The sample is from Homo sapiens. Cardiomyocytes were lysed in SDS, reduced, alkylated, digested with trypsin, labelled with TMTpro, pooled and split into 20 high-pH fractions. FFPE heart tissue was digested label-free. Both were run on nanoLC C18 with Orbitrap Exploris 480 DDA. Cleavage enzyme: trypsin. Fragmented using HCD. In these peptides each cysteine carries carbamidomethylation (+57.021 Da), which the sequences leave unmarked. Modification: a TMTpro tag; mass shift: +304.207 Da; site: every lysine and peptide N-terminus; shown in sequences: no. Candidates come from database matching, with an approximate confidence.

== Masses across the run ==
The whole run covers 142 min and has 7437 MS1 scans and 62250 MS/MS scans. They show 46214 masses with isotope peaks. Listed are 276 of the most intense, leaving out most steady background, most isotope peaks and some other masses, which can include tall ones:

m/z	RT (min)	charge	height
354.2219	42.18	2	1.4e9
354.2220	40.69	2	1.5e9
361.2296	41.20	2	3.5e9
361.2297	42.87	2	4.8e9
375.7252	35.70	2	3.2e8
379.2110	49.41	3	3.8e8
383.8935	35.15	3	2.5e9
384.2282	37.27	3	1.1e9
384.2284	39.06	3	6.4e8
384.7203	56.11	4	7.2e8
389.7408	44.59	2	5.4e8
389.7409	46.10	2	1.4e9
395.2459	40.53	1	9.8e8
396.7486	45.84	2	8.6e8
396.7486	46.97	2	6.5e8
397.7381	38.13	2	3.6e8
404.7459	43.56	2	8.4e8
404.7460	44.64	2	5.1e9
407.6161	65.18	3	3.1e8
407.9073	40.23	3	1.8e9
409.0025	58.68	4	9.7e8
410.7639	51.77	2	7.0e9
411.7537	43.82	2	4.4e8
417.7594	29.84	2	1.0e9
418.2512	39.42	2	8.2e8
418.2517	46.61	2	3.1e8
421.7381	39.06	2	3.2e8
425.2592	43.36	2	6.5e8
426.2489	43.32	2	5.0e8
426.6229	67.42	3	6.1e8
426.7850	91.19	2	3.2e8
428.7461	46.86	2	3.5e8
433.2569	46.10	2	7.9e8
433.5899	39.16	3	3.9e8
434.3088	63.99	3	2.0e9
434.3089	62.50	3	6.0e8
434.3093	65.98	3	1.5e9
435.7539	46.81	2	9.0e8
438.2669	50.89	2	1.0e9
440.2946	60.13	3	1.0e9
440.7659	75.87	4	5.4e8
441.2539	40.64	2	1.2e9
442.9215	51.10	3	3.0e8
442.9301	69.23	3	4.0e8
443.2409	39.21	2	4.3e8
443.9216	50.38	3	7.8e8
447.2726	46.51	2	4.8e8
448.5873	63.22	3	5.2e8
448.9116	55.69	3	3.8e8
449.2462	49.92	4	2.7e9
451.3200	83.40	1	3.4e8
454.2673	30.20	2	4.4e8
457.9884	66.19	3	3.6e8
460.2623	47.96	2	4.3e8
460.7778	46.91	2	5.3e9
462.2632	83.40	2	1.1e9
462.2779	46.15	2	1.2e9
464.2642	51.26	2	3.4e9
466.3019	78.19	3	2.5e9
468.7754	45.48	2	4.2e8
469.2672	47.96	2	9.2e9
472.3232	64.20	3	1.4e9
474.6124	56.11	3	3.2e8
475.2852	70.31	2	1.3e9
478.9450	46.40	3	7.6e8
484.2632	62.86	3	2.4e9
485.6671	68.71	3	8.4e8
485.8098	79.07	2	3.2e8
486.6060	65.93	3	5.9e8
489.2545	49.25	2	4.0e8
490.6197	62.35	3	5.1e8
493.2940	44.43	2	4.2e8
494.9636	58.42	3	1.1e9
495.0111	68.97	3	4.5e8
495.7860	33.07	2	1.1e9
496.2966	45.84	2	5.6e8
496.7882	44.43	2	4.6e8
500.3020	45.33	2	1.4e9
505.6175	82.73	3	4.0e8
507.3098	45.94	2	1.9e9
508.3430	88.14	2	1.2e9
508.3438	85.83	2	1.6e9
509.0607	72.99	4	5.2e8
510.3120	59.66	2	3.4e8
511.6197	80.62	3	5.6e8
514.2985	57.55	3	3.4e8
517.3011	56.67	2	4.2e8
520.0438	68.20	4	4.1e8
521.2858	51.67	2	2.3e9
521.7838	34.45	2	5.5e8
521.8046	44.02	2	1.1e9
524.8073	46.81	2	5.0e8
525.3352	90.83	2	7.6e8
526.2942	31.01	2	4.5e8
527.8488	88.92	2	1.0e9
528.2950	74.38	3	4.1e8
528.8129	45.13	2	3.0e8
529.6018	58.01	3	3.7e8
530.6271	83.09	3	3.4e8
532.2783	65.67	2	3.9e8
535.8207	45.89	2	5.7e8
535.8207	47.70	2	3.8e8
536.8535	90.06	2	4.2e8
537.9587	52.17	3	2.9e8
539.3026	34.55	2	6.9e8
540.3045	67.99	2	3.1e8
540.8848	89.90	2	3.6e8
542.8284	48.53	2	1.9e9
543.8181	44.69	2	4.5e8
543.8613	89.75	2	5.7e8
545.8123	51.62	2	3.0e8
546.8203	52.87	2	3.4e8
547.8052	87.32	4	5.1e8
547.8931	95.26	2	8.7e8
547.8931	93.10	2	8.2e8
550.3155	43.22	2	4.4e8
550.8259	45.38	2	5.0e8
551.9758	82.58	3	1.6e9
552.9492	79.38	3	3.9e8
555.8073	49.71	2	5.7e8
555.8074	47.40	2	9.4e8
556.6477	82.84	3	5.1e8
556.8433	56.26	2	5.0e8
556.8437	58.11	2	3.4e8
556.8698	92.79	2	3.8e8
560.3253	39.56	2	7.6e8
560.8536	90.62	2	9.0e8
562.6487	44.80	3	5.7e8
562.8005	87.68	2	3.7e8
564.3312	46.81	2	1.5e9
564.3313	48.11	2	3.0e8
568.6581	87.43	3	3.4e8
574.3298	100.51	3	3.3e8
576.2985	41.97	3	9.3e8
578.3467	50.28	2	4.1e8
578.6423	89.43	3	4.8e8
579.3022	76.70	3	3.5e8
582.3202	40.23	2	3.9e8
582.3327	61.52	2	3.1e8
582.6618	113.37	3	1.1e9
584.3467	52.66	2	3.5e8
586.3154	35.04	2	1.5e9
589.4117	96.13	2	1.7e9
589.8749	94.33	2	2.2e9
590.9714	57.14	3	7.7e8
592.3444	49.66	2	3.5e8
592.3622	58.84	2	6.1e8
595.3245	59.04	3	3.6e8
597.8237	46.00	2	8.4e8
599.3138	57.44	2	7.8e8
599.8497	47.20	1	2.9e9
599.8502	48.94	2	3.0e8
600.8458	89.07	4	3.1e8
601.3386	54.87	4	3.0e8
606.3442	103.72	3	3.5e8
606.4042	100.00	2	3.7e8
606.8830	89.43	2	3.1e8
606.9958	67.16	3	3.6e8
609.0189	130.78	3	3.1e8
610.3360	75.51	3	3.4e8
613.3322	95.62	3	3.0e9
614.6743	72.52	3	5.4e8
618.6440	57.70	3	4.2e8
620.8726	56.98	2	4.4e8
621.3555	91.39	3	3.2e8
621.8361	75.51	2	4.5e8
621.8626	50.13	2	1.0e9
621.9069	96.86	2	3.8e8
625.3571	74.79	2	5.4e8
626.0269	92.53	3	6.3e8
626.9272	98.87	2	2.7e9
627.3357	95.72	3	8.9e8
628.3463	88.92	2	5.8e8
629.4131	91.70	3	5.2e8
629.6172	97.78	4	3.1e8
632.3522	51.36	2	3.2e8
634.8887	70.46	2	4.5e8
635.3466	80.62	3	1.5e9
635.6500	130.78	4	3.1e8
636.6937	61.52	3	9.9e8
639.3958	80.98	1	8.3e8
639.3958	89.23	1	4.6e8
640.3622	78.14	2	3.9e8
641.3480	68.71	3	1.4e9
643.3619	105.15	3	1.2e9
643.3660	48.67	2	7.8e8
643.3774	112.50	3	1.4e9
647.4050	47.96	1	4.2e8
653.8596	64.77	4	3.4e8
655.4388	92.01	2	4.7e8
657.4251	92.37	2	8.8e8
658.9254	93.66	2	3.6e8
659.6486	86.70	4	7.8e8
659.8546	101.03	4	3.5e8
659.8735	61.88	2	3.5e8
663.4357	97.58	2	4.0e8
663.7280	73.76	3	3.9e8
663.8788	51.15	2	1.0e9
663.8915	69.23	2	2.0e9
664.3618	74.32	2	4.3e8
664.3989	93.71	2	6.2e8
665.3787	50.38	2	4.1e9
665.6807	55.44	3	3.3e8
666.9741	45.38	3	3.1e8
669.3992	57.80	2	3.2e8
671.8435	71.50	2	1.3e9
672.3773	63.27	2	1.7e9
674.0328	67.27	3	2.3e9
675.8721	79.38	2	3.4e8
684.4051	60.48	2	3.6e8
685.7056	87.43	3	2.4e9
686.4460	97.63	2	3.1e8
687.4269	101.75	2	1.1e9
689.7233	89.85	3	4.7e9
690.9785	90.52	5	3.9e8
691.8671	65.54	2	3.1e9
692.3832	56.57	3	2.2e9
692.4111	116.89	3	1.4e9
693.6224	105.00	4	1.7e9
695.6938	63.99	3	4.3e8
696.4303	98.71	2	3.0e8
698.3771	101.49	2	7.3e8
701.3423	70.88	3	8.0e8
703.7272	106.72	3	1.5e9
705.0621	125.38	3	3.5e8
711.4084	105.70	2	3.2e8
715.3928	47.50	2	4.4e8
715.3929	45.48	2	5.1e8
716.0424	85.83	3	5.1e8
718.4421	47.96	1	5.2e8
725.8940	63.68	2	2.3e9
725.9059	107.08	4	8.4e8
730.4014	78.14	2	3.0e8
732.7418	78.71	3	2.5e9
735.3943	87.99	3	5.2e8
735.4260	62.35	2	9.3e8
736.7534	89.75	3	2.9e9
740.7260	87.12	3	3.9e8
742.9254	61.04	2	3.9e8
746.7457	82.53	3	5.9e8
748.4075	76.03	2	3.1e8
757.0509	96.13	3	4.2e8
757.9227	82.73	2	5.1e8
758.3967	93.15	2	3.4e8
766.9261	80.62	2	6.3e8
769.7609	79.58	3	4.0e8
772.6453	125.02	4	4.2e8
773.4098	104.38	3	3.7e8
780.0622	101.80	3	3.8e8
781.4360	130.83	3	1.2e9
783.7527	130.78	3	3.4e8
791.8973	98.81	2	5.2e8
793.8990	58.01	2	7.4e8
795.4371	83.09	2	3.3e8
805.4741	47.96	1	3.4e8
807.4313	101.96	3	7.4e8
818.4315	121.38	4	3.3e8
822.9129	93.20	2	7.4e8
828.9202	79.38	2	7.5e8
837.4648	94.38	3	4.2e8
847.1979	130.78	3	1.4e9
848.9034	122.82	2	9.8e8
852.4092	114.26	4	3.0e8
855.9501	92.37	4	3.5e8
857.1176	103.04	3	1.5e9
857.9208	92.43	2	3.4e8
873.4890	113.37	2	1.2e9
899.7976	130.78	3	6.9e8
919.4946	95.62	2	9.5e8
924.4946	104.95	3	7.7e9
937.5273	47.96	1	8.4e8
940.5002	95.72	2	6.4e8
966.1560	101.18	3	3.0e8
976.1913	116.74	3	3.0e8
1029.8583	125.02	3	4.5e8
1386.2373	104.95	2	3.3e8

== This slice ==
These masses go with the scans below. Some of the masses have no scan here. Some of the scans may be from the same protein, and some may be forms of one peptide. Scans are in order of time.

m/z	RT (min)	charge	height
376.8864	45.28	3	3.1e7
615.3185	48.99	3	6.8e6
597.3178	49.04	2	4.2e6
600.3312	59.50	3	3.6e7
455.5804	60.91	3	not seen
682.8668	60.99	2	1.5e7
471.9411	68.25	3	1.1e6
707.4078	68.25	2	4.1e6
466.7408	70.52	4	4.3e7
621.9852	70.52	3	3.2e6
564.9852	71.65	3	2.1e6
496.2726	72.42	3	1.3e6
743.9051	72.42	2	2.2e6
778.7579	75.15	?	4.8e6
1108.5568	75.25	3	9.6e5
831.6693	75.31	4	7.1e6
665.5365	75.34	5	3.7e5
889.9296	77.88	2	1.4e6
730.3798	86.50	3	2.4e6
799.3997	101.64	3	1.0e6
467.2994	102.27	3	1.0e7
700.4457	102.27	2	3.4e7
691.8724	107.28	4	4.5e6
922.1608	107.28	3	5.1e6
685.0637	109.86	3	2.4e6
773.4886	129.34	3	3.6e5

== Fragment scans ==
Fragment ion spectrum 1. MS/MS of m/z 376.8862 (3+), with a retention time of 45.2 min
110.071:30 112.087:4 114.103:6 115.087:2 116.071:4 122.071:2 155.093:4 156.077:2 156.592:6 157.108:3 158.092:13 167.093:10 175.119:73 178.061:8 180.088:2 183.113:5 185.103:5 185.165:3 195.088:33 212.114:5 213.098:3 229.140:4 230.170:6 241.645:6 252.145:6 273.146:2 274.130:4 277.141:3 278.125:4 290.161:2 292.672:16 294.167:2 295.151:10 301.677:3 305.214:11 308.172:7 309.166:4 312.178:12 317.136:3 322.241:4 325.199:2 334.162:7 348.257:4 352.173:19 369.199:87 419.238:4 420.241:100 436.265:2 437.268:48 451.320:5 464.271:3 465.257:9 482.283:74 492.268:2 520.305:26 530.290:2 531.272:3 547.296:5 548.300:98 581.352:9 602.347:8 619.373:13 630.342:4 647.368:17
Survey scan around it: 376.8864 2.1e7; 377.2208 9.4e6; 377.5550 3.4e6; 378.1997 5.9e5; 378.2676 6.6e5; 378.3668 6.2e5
Annotation: 420.241 b1 | 548.300 b2 | 369.199 y3 | 482.283 y4 | 175.119 y1 | 195.088 internal-GH | 110.071 Imm-H | 520.305 a2 | 352.173 y3-NH3 | 647.368 b3 | 158.092 y1-NH3 | 619.373 a3 | 312.178 y2 | 305.214 tag ion | 295.151 y2-NH3 | 167.093 internal-GH-CO | 465.257 y4-NH3 | 581.352 y5 | 308.172 internal-IGH | 156.592 y2²⁺ | 241.645 y4²⁺ | 185.103 y3²⁺ | 112.087 Imm-R-NH3 | 630.342 b3-NH3 | 531.272 b2-NH3 | 464.271 y4-H2O | 157.108 y1-H2O | 530.290 b2-H2O | 294.167 y2-H2O
First choice: DQVIGHR [99%]
Source protein: SURP and G-patch domain-containing protein 2 (SUGP2, Q8IX01)

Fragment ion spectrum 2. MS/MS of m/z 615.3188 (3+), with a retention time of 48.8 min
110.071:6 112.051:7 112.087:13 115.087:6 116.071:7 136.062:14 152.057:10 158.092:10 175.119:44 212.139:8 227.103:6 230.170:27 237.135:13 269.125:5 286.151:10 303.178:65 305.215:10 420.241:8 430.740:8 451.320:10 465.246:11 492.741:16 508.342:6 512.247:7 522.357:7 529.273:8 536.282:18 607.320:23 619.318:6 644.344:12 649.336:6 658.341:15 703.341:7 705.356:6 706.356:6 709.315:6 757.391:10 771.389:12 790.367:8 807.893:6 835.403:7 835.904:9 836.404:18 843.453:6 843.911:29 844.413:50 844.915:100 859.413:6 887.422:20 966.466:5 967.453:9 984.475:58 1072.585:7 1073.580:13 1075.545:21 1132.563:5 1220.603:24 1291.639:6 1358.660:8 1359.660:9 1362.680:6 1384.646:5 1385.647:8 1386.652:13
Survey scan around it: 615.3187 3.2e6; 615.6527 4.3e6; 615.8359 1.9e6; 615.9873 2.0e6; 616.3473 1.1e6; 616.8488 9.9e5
Annotation: 303.178 y2 | 984.475 y9 | 175.119 y1 | 1220.603 y11-NH3 | 607.320 b3 | 887.422 y8 | 536.282 b2 | 492.741 y9²⁺ | 658.341 b10²⁺ | 112.087 Imm-R-NH3 | 771.389 b12²⁺ | 465.246 b1 | 305.215 tag ion | 286.151 y2-NH3 | 158.092 y1-NH3 | 967.453 y9-NH3 | 430.740 b5²⁺ | 790.367 y7 | 529.273 y4 | 703.341 y6 | 512.247 y4-NH3 | 1291.639 y12-NH3 | 843.453 b5-NH3 | 227.103 internal-PE | 649.336 b10-H2O²⁺ | 619.318 y11²⁺ | 1362.680 y13-NH3 | 966.466 y9-H2O
First choice: CAAPRPPSSSPEQR [99%]
Source protein: Serine/threonine-protein phosphatase 6 regulatory subunit 3 (PPP6R3, Q5H9R7)

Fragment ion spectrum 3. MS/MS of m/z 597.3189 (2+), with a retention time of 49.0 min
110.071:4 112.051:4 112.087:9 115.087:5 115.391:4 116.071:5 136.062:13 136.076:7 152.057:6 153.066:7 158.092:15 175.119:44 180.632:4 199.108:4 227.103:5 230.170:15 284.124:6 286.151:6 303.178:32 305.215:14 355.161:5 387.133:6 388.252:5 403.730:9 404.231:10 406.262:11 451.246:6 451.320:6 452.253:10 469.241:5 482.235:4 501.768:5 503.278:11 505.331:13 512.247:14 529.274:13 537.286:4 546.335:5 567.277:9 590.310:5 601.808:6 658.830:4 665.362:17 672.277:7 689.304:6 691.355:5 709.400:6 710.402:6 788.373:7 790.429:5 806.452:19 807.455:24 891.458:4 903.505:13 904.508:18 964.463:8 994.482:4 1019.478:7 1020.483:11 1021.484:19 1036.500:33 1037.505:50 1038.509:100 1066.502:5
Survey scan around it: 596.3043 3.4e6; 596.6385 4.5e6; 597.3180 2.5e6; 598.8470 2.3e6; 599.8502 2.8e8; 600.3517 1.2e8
Annotation: 175.119 y1 | 303.178 y3 | 665.362 b3 | 158.092 y1-NH3 | 305.215 tag ion | 512.247 y5-NH3 | 529.274 y5 | 505.331 b2 | 406.262 b1 | 112.087 Imm-R-NH3 | 672.277 y6-NH3 | 788.373 y7 | 286.151 y3-NH3 | 284.124 internal-PEG | 689.304 y6 | 387.133 internal-CPE | 355.161 internal-PEGA | 891.458 b5
First choice: TVCPEGAR [98%]
Source protein: Epidermal growth factor receptor kinase substrate 8 (EPS8, Q12929)

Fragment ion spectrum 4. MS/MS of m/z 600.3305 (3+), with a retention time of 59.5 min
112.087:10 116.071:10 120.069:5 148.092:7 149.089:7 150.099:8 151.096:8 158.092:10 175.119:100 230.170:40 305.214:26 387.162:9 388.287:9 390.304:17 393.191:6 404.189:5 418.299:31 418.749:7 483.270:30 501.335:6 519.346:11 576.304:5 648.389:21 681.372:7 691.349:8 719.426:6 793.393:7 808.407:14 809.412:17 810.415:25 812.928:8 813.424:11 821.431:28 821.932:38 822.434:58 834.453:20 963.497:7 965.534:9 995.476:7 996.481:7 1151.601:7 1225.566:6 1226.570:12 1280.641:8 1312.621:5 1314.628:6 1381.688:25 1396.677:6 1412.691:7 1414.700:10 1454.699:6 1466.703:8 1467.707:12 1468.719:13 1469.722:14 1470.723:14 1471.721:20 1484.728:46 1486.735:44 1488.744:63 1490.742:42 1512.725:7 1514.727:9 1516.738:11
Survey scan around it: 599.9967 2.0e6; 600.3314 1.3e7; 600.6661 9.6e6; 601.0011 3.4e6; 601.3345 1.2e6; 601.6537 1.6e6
Annotation: 175.119 y1 | 418.299 b1 | 483.270 y5²⁺ | 305.214 tag ion | 1381.688 y9 | 648.389 b3 | 834.453 b5 | 390.304 a1 | 519.346 b2 | 158.092 y1-NH3 | 112.087 Imm-R-NH3 | 387.162 y3-NH3 | 965.534 y5 | 691.349 y9²⁺ | 1280.641 y8 | 1151.601 y7 | 418.749 y4²⁺ | 963.497 b6 | 719.426 b4 | 501.335 b2-H2O | 404.189 y3 | 576.304 y7²⁺
First choice: ITEADEKNDR [99%]
Source protein: Large ribosomal subunit protein mL46 (MRPL46, Q9H2W6)

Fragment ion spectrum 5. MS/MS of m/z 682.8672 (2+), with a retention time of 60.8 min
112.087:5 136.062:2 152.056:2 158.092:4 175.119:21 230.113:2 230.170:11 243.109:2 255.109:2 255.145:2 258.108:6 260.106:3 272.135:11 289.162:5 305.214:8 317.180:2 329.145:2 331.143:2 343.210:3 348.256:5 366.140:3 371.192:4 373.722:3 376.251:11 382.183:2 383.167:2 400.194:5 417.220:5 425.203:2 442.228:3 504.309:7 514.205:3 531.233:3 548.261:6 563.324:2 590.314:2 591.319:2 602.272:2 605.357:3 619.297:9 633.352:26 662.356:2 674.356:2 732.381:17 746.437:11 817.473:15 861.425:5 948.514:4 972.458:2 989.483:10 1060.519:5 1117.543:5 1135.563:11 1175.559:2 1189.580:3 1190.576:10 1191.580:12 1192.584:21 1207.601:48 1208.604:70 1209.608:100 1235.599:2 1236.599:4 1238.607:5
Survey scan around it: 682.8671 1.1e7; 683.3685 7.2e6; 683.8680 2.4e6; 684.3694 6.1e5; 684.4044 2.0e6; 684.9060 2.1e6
Annotation: 633.352 b3 | 175.119 y1 | 732.381 y6 | 817.473 b5 | 376.251 b1 | 746.437 b4 | 272.135 y2-NH3 | 989.483 y8 | 619.297 y5 | 305.214 tag ion | 504.309 b2 | 548.261 y4 | 112.087 Imm-R-NH3 | 289.162 y2 | 400.194 y3-NH3 | 348.256 a1 | 417.220 y3 | 861.425 y7 | 158.092 y1-NH3 | 371.192 internal-QEI | 948.514 b6 | 531.233 y4-NH3 | 605.357 a3 | 442.228 internal-QEIA | 972.458 y8-NH3 | 674.356 precursor-NH3²⁺ | 602.272 y5-NH3 | 331.143 internal-AMQ
First choice: AQEIAMQNR [99%]
Source protein: Methylcrotonoyl-CoA carboxylase beta chain, mitochondrial (MCCC2, Q9HCC0)

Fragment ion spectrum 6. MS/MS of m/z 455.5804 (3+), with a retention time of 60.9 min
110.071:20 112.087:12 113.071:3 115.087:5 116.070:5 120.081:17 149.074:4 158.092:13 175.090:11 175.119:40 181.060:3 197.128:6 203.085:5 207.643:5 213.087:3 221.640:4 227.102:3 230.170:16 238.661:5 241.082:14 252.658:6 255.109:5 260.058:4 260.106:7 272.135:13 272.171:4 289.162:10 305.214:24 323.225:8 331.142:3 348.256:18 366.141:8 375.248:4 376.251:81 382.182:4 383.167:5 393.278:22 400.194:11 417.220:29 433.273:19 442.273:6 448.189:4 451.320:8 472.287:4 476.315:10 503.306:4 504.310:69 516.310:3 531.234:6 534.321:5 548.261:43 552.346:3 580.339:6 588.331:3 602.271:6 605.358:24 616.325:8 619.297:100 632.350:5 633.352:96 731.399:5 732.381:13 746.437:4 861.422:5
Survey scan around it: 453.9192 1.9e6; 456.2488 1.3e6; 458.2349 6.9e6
Same neutral mass as scan 5, at another charge and at about the same time. Recurring here: that scan's b4, y1, y2, y3, y4, y5, y6 and y7.
Annotation: 619.297 y5 | 633.352 b3 | 376.251 b1 | 504.310 b2 | 548.261 y4 | 175.119 y1 | 417.220 y3 | 605.358 a3 | 305.214 tag ion | 348.256 a1 | 732.381 y6 | 272.135 y2-NH3 | 158.092 y1-NH3 | 112.087 Imm-R-NH3 | 175.090 internal-AM-CO | 400.194 y3-NH3 | 289.162 y2 | 476.315 a2 | 616.325 b3-NH3 | 260.106 internal-MQ | 602.271 y5-NH3 | 531.234 y4-NH3 | 203.085 internal-AM | 861.422 y7 | 746.437 b4 | 331.142 internal-AMQ
First choice: AQEIAMQNR [99%]
Source protein: Methylcrotonoyl-CoA carboxylase beta chain, mitochondrial (MCCC2, Q9HCC0)

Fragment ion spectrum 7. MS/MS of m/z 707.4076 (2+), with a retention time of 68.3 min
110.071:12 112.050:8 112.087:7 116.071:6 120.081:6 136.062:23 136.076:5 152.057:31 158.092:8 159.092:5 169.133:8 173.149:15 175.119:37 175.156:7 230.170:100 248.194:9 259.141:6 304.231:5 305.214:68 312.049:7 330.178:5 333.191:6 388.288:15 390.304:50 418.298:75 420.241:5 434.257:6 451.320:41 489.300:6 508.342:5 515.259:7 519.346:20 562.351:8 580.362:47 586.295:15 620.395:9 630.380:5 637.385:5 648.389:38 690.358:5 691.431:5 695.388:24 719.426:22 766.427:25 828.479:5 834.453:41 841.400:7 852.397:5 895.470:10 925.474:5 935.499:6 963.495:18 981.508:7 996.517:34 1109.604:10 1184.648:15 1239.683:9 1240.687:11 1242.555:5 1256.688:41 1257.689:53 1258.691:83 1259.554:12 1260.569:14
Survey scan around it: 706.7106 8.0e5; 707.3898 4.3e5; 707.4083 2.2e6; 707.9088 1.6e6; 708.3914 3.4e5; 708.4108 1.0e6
Compared with scan 4, the neutral mass is about 385.17 Da lighter. Recurring here: scan 4's b1, b2, b3, b4, b5 and b6. Moved by the same mass: that scan's y5 to 580.362 (y2 here), y7 to 766.427 (y4 here), y8 to 895.470 (y5 here), y9 to 996.517 (y6 here).
Annotation: 418.298 b1 | 305.214 tag ion | 390.304 a1 | 580.362 y2 | 834.453 b5 | 451.320 y1 | 648.389 b3 | 996.517 y6 | 766.427 y4 | 695.388 y3 | 719.426 b4 | 519.346 b2 | 963.495 b6 | 895.470 y5 | 620.395 a3 | 562.351 y2-H2O | 935.499 a6 | 691.431 a4 | 630.380 b3-H2O
First choice: ITEADEK [99%]
Source protein: Large ribosomal subunit protein mL46 (MRPL46, Q9H2W6)

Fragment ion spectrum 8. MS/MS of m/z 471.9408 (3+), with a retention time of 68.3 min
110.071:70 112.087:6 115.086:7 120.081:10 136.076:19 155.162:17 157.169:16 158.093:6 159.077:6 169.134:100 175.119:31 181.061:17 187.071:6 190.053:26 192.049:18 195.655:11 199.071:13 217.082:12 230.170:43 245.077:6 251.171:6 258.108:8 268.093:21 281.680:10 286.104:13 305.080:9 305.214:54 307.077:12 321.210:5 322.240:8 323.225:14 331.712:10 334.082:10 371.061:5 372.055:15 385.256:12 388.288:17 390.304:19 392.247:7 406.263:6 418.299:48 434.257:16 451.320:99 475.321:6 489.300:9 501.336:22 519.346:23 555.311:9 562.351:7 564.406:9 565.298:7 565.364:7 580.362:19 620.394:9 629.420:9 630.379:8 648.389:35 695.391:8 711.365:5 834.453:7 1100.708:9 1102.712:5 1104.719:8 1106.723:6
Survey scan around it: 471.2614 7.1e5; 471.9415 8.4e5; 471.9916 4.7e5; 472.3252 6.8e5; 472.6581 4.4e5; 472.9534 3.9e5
The same neutral mass as scan 7, in a different charge state and at about the same time. Recurring here: that scan's b1, b2, b3, b5, y1, y2 and y3.
Annotation: 451.320 y1 | 305.214 tag ion | 418.299 b1 | 648.389 b3 | 519.346 b2 | 501.336 b2-H2O | 580.362 y2 | 390.304 a1 | 281.680 y2-H2O²⁺ | 620.394 a3 | 630.379 b3-H2O | 695.391 y3 | 834.453 b5 | 562.351 y2-H2O
First choice: ITEADEK [99%]
Source protein: Large ribosomal subunit protein mL46 (MRPL46, Q9H2W6)

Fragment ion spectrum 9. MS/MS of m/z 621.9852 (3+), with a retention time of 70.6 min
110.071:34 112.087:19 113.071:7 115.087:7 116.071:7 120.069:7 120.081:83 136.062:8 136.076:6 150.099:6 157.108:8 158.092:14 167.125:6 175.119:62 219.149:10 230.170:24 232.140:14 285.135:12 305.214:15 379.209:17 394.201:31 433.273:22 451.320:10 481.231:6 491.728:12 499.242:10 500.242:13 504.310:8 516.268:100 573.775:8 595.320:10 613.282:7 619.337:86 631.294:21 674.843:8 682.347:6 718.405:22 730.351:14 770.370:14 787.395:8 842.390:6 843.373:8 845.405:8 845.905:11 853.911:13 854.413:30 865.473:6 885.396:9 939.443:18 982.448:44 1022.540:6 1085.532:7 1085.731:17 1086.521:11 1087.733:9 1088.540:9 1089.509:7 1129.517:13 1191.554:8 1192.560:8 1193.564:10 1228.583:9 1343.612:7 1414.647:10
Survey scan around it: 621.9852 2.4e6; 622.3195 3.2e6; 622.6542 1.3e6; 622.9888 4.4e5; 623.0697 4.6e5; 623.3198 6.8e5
Annotation: 516.268 y4 | 619.337 b3 | 120.081 Imm-F | 175.119 y1 | 982.448 y8-NH3 | 110.071 Imm-H | 394.201 y6²⁺ | 433.273 b1 | 718.405 b4 | 631.294 y5 | 112.087 Imm-R-NH3 | 379.209 y3 | 305.214 tag ion | 770.370 y6-NH3 | 158.092 y1-NH3 | 232.140 y2 | 500.242 y8²⁺ | 1129.517 y9-NH3 | 285.135 internal-HF | 491.728 y8-NH3²⁺ | 1414.647 y12-NH3 | 499.242 y4-NH3 | 885.396 y7-NH3 | 1228.583 y10-NH3 | 504.310 b2 | 787.395 y6 | 573.775 y9²⁺ | 157.108 y1-H2O | 674.843 b9²⁺ | 613.282 y5-H2O | 1343.612 y11-NH3 | 865.473 b5
First choice: QADVFPDRDHFGR [99%]
Source protein: Methylcrotonoyl-CoA carboxylase beta chain, mitochondrial (MCCC2, Q9HCC0)

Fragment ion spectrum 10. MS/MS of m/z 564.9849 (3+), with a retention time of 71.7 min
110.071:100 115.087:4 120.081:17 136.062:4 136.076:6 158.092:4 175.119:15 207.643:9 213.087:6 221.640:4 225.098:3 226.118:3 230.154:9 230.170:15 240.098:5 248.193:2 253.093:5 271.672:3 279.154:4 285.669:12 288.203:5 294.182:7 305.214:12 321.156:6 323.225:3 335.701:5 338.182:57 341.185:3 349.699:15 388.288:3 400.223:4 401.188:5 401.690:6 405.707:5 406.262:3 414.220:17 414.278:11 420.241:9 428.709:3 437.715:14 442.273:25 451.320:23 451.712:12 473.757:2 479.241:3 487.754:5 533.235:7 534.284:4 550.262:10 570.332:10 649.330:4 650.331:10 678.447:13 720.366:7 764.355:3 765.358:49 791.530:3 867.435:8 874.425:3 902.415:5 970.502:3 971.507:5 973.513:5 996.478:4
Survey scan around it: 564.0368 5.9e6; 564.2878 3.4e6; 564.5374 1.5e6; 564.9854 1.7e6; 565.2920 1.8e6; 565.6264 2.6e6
Annotation: no ion series assigned
First choice: no peptide assigned
Some peaks fit a peptide that may have been co-isolated: HQQEFAVPDYR, charge 3, m/z 565.29; its peaks: 175.119 y1 | 338.182 y2 | 550.262 y4 | 570.332 b2 | 649.330 y5 | 720.366 y6 | 867.435 y7 | 996.478 y8

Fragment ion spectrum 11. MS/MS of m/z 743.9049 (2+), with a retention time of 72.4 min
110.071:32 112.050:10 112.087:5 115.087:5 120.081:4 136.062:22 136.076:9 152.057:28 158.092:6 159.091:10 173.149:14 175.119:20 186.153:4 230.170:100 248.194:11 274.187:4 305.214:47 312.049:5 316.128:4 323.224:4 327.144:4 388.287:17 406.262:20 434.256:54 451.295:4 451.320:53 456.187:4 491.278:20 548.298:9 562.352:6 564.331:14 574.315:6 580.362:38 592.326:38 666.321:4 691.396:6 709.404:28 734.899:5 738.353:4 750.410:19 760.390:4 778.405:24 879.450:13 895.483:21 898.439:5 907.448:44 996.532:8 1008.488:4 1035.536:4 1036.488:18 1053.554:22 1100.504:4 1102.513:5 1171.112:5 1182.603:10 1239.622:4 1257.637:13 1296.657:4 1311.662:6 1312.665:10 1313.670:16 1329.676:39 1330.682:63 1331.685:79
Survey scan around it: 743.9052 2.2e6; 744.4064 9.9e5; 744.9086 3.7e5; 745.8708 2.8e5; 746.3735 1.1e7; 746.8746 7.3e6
Annotation: 434.256 b1 | 451.320 y1 | 305.214 tag ion | 907.448 b5 | 592.326 b3 | 580.362 y2 | 709.404 y3 | 778.405 b4 | 1053.554 y6 | 895.483 y4 | 406.262 a1 | 491.278 b2 | 750.410 a4 | 1036.488 b6 | 564.331 a3 | 879.450 a5 | 159.091 Imm-W | 996.532 y5 | 574.315 b3-H2O | 562.352 y2-H2O | 691.396 y3-H2O | 734.899 precursor-H2O²⁺ | 760.390 b4-H2O | 1008.488 a6 | 1035.536 y6-H2O
First choice: EGTWEEK [99%]
Source protein: GDP-fucose protein O-fucosyltransferase 2 (POFUT2, Q9Y2G5)

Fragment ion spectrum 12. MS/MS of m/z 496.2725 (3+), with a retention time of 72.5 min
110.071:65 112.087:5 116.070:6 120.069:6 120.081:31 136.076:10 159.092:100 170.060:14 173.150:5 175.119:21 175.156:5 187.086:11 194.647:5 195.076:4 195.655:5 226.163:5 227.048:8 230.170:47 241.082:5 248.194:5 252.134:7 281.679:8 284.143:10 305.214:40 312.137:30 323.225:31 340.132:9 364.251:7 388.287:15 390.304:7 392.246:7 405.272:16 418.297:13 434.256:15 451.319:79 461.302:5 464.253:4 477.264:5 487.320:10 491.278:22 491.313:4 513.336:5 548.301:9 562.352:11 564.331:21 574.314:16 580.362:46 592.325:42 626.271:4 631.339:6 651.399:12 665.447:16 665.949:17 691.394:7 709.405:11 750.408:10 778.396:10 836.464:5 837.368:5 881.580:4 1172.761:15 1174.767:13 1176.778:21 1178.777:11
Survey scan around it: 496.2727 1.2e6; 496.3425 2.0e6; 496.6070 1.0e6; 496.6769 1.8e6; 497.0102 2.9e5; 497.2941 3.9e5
The same neutral mass as scan 11, in a different charge state and at about the same time. Recurring here: that scan's b1, b2, b3, y1, y2 and y3.
Annotation: 159.092 Imm-W | 451.319 y1 | 580.362 y2 | 592.325 b3 | 305.214 tag ion | 491.278 b2 | 564.331 a3 | 574.314 b3-H2O | 434.256 b1 | 709.405 y3 | 562.352 y2-H2O | 281.679 y2-H2O²⁺ | 691.394 y3-H2O | 226.163 y1²⁺
First choice: EGTWEEK [98%]
Source protein: GDP-fucose protein O-fucosyltransferase 2 (POFUT2, Q9Y2G5)

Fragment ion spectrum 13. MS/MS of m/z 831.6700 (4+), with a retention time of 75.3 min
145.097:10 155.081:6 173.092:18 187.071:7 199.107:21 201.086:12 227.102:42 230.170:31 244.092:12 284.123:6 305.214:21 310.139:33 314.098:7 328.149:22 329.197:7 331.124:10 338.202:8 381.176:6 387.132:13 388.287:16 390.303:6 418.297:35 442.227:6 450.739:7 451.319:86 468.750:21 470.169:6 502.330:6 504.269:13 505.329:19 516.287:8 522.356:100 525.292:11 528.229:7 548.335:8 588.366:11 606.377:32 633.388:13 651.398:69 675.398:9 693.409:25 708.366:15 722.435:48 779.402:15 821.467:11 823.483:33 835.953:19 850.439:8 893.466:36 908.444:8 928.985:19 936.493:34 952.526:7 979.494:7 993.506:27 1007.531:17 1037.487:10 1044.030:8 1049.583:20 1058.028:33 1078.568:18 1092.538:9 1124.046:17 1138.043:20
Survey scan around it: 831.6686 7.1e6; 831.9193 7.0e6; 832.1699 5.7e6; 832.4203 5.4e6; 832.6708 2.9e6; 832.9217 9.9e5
Annotation: 522.356 y2 | 451.319 y1 | 651.398 y3 | 722.435 y4 | 227.102 internal-PE | 893.466 b11²⁺ | 418.297 b1 | 936.493 b6 | 823.483 y5 | 310.139 internal-PET-H2O | 1058.028 b14²⁺ | 606.377 b3 | 993.506 b13²⁺ | 693.409 b4 | 328.149 internal-PET | 305.214 tag ion | 199.107 internal-PE-CO | 1138.043 b15²⁺ | 1049.583 y7 | 835.953 b10²⁺ | 928.985 b12²⁺ | 505.329 b2 | 173.092 internal-TA | 1078.568 b8 | 1007.531 b7 | 708.366 internal-CKD | 779.402 internal-ACKD | 387.132 internal-ECP | 633.388 y3-H2O | 244.092 internal-QD | 201.086 internal-AE | 821.467 b5 | 588.366 b3-H2O | 525.292 y7²⁺ | 145.097 internal-TA-CO | 331.124 internal-SQD | 675.398 b4-H2O | 548.335 internal-KD | 516.287 y7-H2O²⁺ | 528.229 internal-PETAE | 952.526 y6 | 187.071 internal-DA | 155.081 internal-TA-H2O | 390.303 a1
First choice: LSTSQDAACKDAEECPETAEAK [99%]
Source protein: Serine/threonine-protein phosphatase 6 regulatory subunit 3 (PPP6R3, Q5H9R7)

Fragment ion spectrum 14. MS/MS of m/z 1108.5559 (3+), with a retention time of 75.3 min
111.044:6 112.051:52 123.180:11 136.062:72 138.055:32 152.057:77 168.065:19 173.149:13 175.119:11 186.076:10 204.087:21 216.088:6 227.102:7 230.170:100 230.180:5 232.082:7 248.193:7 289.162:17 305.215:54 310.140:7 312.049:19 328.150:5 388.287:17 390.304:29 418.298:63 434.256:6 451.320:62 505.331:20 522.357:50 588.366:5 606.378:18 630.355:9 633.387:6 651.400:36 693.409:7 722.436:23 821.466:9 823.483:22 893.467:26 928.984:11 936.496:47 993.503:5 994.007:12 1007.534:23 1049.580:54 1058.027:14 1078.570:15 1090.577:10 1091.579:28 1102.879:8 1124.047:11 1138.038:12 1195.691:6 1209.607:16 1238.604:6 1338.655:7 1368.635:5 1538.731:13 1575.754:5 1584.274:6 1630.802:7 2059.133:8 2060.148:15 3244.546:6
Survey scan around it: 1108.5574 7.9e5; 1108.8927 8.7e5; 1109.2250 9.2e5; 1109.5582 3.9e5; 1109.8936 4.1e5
Same neutral mass as scan 13, at another charge and at about the same time. The peaks in common include scan 13's b14²⁺, b15²⁺, y1, y2, y3, y4, y5 and y7.
Annotation: 418.298 b1 | 451.320 y1 | 1049.580 y7 | 305.215 tag ion | 522.357 y2 | 936.496 b6 | 651.400 y3 | 390.304 a1 | 893.467 b11²⁺ | 1007.534 b7 | 722.436 y4 | 823.483 y5 | 505.331 b2 | 606.378 b3 | 1209.607 y8 | 1078.570 b8 | 1058.027 b14²⁺ | 1538.731 y11 | 1138.038 b15²⁺ | 928.984 b12²⁺ | 821.466 b5 | 1102.879 precursor-NH3³⁺ | 227.102 internal-PE | 693.409 b4 | 310.140 internal-PET-H2O | 1338.655 y9 | 1238.604 b9 | 633.387 y3-H2O | 328.150 internal-PET | 993.503 b13²⁺ | 588.366 b3-H2O
First choice: LSTSQDAACKDAEECPETAEAK [99%]
Source protein: Serine/threonine-protein phosphatase 6 regulatory subunit 3 (PPP6R3, Q5H9R7)

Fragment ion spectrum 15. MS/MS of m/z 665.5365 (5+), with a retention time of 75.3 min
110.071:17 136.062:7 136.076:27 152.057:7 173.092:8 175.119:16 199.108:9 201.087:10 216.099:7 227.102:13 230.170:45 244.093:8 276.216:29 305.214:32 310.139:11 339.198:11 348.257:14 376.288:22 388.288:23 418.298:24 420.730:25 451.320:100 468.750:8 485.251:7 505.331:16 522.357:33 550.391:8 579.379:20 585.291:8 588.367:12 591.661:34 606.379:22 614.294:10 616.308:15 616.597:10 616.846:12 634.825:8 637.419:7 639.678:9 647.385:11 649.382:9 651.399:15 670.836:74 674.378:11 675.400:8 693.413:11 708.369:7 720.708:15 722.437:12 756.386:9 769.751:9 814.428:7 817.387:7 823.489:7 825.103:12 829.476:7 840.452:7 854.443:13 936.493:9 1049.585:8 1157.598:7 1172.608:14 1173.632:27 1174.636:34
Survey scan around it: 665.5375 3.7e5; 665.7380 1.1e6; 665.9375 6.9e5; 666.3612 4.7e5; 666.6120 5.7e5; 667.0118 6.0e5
The same neutral mass as scan 14, at another charge and at about the same time. The peaks in common include scan 14's b4, b6, y1, y2, y3, y4, y5 and y7.
Annotation: 451.320 y1 | 522.357 y2 | 305.214 tag ion | 418.298 b1 | 606.379 b3 | 505.331 b2 | 651.399 y3 | 722.437 y4 | 588.367 b3-H2O | 693.413 b4 | 936.493 b6 | 675.400 b4-H2O | 1049.585 y7 | 708.369 internal-CKD | 823.489 y5
First choice: LSTSQDAACKDAEECPETAEAK [99%]
Source protein: Serine/threonine-protein phosphatase 6 regulatory subunit 3 (PPP6R3, Q5H9R7)

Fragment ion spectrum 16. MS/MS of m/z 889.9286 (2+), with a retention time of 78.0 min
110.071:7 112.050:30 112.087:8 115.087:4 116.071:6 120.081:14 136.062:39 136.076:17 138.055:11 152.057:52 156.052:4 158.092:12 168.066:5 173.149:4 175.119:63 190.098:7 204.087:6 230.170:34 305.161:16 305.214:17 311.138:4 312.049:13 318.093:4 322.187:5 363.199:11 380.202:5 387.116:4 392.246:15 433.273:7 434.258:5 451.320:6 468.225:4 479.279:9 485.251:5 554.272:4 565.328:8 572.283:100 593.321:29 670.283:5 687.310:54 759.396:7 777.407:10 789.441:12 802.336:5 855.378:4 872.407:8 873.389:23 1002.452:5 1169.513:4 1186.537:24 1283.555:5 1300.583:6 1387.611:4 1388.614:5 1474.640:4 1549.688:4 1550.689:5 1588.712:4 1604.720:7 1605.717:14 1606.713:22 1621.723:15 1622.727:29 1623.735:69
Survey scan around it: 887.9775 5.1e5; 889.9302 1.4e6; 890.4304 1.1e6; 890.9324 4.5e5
Annotation: 572.283 y4 | 175.119 y1 | 687.310 y5 | 593.321 b3 | 1186.537 y10 | 136.076 Imm-Y | 305.214 tag ion | 305.161 y2-NH3 | 392.246 b1 | 120.081 Imm-F | 158.092 y1-NH3 | 777.407 b5 | 479.279 b2 | 565.328 a3 | 112.087 Imm-R-NH3 | 759.396 b5-H2O | 1300.583 y11 | 1388.614 y12+i | 485.251 y3 | 670.283 y5-NH3 | 1283.555 y11-NH3 | 322.187 y2 | 802.336 y6 | 1002.452 y8 | 1387.611 y12 | 468.225 y3-NH3 | 1169.513 y10-NH3 | 318.093 internal-SDD | 311.138 internal-YF | 554.272 y4-H2O
First choice: SSNPSISDDSYFR [99%]
Source protein: SURP and G-patch domain-containing protein 2 (SUGP2, Q8IX01)

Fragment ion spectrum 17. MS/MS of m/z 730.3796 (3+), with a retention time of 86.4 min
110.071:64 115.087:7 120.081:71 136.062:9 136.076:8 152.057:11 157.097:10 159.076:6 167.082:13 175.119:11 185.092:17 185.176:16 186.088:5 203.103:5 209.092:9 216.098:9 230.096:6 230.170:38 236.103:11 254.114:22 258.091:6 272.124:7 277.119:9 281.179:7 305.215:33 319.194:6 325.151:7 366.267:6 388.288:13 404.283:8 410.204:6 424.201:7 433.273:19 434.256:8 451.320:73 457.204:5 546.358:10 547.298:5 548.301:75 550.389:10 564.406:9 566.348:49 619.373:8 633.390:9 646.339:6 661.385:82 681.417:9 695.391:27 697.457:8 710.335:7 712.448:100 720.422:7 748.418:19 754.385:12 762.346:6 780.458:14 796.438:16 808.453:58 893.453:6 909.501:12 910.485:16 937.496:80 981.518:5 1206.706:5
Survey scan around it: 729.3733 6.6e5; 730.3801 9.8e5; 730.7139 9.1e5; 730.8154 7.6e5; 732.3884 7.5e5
Annotation: 661.385 b3 | 937.496 b5 | 548.301 b2 | 451.320 y1 | 120.081 Imm-F | 808.453 b4 | 566.348 y2 | 305.215 tag ion | 695.391 y3 | 254.114 internal-PSS-H2O | 433.273 b1 | 185.092 internal-PS | 796.438 y4 | 910.485 y5 | 780.458 a4 | 167.082 internal-PS-H2O | 909.501 a5 | 157.097 internal-PS-CO | 277.119 internal-FE | 633.390 a3 | 216.098 internal-NT | 272.124 internal-PSS | 893.453 y5-NH3 | 159.076 internal-SA | 457.204 internal-PSSAN | 981.518 y6 | 186.088 internal-AN
First choice: QDLFEPSSANTEDK [99%]
Source protein: Serine/threonine-protein phosphatase 6 regulatory subunit 3 (PPP6R3, Q5H9R7)

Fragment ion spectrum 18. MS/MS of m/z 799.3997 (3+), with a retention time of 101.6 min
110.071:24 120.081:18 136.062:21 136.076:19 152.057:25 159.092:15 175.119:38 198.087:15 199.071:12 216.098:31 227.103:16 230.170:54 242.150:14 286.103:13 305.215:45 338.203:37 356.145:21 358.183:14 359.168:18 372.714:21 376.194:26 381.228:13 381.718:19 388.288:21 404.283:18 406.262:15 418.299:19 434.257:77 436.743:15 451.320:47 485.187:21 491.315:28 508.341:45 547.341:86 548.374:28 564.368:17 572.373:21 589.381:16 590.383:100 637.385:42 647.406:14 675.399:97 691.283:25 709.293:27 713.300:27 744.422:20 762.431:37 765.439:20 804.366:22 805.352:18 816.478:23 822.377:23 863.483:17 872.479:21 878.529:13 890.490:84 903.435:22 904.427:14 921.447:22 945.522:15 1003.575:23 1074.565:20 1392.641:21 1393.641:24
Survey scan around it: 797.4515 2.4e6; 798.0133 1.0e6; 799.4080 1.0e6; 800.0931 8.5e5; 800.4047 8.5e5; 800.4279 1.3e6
Annotation: no ion series assigned
First choice: none found

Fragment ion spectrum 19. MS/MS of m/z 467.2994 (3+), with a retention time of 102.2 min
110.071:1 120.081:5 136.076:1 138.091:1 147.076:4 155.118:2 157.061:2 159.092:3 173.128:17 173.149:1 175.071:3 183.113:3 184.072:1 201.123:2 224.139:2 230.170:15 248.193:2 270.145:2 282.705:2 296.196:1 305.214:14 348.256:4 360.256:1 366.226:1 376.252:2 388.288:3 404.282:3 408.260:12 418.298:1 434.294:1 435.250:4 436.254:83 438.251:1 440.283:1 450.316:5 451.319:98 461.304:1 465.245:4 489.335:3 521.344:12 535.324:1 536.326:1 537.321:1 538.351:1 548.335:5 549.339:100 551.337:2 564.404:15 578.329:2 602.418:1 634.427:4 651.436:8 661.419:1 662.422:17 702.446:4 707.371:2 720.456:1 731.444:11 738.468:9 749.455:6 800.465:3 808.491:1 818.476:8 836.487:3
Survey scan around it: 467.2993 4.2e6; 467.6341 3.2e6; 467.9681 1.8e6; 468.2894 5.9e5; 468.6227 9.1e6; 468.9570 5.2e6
Annotation: 549.339 b2 | 451.319 y1 | 436.254 b1 | 173.128 internal-IS-CO | 662.422 b3 | 564.404 y2 | 305.214 tag ion | 408.260 a1 | 521.344 a2 | 731.444 b4-H2O | 738.468 y4 | 651.436 y3 | 818.476 b5-H2O | 749.455 b4 | 147.076 internal-SS-CO | 634.427 a3 | 175.071 internal-SS | 836.487 b5 | 183.113 internal-IS-H2O | 157.061 internal-SS-H2O | 201.123 internal-IS | 282.705 y2²⁺ | 434.294 y1-NH3 | 720.456 y4-H2O | 808.491 a5
First choice: MLISSIK [99%]
Source protein: Inositol monophosphatase 1 (IMPA1, P29218)

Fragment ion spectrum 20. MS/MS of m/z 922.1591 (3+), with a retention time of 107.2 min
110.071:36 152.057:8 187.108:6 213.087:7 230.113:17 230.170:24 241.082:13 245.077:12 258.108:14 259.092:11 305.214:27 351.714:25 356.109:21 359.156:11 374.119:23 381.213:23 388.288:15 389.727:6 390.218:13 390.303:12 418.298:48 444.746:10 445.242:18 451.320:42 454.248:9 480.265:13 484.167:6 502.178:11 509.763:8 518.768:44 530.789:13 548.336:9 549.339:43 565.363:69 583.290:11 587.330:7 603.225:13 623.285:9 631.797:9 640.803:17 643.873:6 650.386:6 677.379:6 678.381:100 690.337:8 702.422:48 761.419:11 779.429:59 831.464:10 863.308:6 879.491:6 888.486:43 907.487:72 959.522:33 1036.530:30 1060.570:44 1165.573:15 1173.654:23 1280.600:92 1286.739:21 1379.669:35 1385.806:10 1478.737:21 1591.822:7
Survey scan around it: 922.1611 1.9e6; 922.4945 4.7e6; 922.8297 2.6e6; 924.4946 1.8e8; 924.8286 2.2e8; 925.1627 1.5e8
Annotation: 678.381 b3 | 1280.600 b8 | 907.487 b5 | 565.363 y2 | 779.429 b4 | 418.298 b1 | 702.422 y3 | 1060.570 y7 | 549.339 b2 | 888.486 y5 | 451.320 y1 | 110.071 Imm-H | 1379.669 b9 | 959.522 y6 | 1036.530 b6 | 305.214 tag ion | 351.714 y3²⁺ | 374.119 internal-EED | 1173.654 y8 | 1478.737 b10 | 356.109 internal-EED-H2O | 1286.739 y9 | 230.113 internal-TQ | 1165.573 b7 | 258.108 internal-QE | 241.082 internal-EE-H2O | 480.265 y6²⁺ | 530.789 y7²⁺ | 390.303 a1 | 245.077 internal-ED | 359.156 internal-ETQ | 259.092 internal-EE | 502.178 internal-QEED | 761.419 b4-H2O | 444.746 y5²⁺ | 831.464 y4 | 1385.806 y10 | 548.336 y2-NH3 | 1591.822 b11 | 587.330 y8²⁺ | 879.491 a5 | 643.873 y9²⁺ | 650.386 a3
First choice: LMETQEEDVVLLTAGEHNK [99%]
Source protein: Aspartate--tRNA ligase, mitochondrial (DARS2, Q6PI48)

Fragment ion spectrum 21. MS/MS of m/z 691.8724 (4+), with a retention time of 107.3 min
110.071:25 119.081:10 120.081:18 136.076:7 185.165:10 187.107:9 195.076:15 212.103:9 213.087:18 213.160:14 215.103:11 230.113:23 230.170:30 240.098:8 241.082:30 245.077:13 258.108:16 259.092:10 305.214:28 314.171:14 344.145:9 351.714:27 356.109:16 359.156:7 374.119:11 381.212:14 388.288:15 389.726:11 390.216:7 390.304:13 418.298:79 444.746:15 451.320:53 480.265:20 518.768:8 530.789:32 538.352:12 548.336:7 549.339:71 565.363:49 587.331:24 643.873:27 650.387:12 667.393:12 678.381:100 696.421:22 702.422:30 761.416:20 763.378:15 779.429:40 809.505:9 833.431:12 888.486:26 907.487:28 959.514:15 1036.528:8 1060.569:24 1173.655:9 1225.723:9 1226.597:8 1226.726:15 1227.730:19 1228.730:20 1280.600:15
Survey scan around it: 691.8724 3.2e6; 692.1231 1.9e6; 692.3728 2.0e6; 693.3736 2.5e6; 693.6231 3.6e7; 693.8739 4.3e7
Same neutral mass as scan 20, in a different charge state and at about the same time. The peaks in common include scan 20's y5²⁺, y6, y6²⁺, y7, y7²⁺, y8, y8²⁺ and y9²⁺.
Annotation: 678.381 b3 | 418.298 b1 | 549.339 b2 | 451.320 y1 | 565.363 y2 | 779.429 b4 | 530.789 y7²⁺ | 241.082 internal-EE-H2O | 702.422 y3 | 305.214 tag ion | 907.487 b5 | 351.714 y3²⁺ | 643.873 y9²⁺ | 888.486 y5 | 110.071 Imm-H | 587.331 y8²⁺ | 1060.569 y7 | 230.113 internal-TQ | 480.265 y6²⁺ | 761.416 b4-H2O | 356.109 internal-EED-H2O | 258.108 internal-QE | 959.514 y6 | 444.746 y5²⁺ | 1280.600 b8 | 213.160 internal-VL | 314.171 internal-DVV | 245.077 internal-ED | 390.304 a1 | 650.387 a3 | 215.103 internal-DV | 374.119 internal-EED | 259.092 internal-EE | 185.165 internal-VL-CO | 187.107 internal-DV-CO | 344.145 internal-EDV | 1173.655 y8 | 212.103 internal-TQ-H2O | 240.098 internal-QE-H2O | 1036.528 b6 | 359.156 internal-ETQ | 548.336 y2-NH3
First choice: LMETQEEDVVLLTAGEHNK [99%]
Source protein: Aspartate--tRNA ligase, mitochondrial (DARS2, Q6PI48)

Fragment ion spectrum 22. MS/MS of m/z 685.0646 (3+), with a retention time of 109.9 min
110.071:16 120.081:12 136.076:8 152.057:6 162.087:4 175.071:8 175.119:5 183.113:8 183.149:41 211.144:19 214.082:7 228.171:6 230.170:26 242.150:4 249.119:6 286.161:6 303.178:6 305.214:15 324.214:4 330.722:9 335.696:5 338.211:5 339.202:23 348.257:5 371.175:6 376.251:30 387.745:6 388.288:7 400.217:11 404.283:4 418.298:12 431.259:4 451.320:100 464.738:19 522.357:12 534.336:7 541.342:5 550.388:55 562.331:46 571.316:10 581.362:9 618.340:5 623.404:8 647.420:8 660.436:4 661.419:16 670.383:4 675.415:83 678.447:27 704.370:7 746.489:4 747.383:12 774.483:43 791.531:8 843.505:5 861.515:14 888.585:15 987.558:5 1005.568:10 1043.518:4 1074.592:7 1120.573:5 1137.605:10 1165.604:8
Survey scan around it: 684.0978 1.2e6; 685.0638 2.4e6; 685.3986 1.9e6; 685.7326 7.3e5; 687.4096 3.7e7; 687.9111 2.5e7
Annotation: 451.320 y1 | 675.415 b3 | 550.388 y2 | 562.331 b2 | 774.483 b4 | 183.149 internal-PL-CO | 376.251 b1 | 678.447 y3 | 339.202 internal-PLQ | 211.144 internal-PL | 661.419 y3-NH3 | 888.585 y5 | 305.214 tag ion | 861.515 b5 | 1137.605 a8 | 1005.568 b7 | 791.531 y4 | 1165.604 b8 | 175.071 internal-SS | 647.420 a3 | 534.336 a2 | 371.175 internal-CPL | 987.558 b7-H2O | 843.505 b5-H2O | 348.257 a1 | 660.436 y3-H2O | 242.150 internal-LQ | 746.489 a4
First choice: AWLVSSGCPLQVK [99%]
Source protein: SURP and G-patch domain-containing protein 2 (SUGP2, Q8IX01)

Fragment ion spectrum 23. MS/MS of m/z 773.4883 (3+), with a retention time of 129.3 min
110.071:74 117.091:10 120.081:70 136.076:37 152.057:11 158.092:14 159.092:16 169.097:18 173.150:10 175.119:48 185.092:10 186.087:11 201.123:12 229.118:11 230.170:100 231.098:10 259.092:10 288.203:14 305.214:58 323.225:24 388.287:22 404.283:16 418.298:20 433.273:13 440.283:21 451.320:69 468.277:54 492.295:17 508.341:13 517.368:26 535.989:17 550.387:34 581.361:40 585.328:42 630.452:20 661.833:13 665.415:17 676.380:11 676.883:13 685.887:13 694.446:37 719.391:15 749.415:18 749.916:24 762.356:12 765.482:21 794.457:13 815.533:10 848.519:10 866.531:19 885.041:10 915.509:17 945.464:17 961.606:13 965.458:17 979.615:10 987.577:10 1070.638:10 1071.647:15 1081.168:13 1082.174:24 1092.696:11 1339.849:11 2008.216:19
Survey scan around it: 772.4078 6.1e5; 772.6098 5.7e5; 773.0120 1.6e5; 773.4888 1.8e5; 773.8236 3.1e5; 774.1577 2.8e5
Annotation: 451.320 y1 | 305.214 tag ion | 468.277 b1 | 581.361 b2 | 694.446 b3 | 136.076 Imm-Y | 550.387 y2 | 440.283 a1 | 765.482 b4 | 866.531 b5 | 665.415 y3 | 961.606 b6-H2O | 794.457 y4 | 1092.696 b7 | 1339.849 y6 | 885.041 b10²⁺ | 979.615 b6 | 848.519 b5-H2O
First choice: YILATLLKEDVK [99%]
Source protein: Aspartate--tRNA ligase, mitochondrial (DARS2, Q6PI48)

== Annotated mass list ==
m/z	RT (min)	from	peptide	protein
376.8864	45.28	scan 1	DQVIGHR	SUGP2
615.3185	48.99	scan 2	CAAPRPPSSSPEQR	PPP6R3
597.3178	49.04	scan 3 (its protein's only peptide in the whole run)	TVCPEGAR	EPS8 (rests on one peptide)
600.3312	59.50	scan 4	ITEADEKNDR	MRPL46
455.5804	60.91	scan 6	AQEIAMQNR	MCCC2
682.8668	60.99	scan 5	AQEIAMQNR	MCCC2
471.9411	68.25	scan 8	ITEADEK	MRPL46
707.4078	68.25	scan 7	ITEADEK	MRPL46
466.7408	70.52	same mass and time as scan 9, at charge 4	QADVFPDRDHFGR	MCCC2
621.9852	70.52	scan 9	QADVFPDRDHFGR	MCCC2
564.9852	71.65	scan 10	unknown	-
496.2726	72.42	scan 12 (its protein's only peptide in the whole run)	EGTWEEK	POFUT2 (rests on one peptide)
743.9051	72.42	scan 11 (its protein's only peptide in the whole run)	EGTWEEK	POFUT2 (rests on one peptide)
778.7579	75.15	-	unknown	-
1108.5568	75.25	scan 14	LSTSQDAACKDAEECPETAEAK	PPP6R3
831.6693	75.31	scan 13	LSTSQDAACKDAEECPETAEAK	PPP6R3
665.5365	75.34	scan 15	LSTSQDAACKDAEECPETAEAK	PPP6R3
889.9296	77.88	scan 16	SSNPSISDDSYFR	SUGP2
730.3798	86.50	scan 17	QDLFEPSSANTEDK	PPP6R3
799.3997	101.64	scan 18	unknown	-
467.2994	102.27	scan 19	MLISSIK	IMPA1
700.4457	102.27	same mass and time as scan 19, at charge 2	MLISSIK	IMPA1
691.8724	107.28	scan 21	LMETQEEDVVLLTAGEHNK	DARS2
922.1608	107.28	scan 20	LMETQEEDVVLLTAGEHNK	DARS2
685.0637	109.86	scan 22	AWLVSSGCPLQVK	SUGP2
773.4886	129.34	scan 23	YILATLLKEDVK	DARS2

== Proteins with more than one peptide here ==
- Scans 1, 16 and 22: 3 peptides of SURP and G-patch domain-containing protein 2 (SUGP2, Q8IX01). These scans cover residues 92-104, 120-126 and 533-545 of its 1082 residues.
- Scans 2, 13, 14, 15 and 17: 3 peptides of Serine/threonine-protein phosphatase 6 regulatory subunit 3 (PPP6R3, Q5H9R7). These scans cover residues 659-672 and 822-857 of its 873 residues.
- Scans 4, 7 and 8: 2 peptides of Large ribosomal subunit protein mL46 (MRPL46, Q9H2W6). These scans cover residues 137-146 of its 279 residues.
- Scans 5, 6 and 9: 2 peptides of Methylcrotonoyl-CoA carboxylase beta chain, mitochondrial (MCCC2, Q9HCC0). These scans cover residues 156-164 and 181-193 of its 563 residues.
- Scans 20, 21 and 23: 2 peptides of Aspartate--tRNA ligase, mitochondrial (DARS2, Q6PI48). These scans cover residues 429-447 and 551-562 of its 645 residues.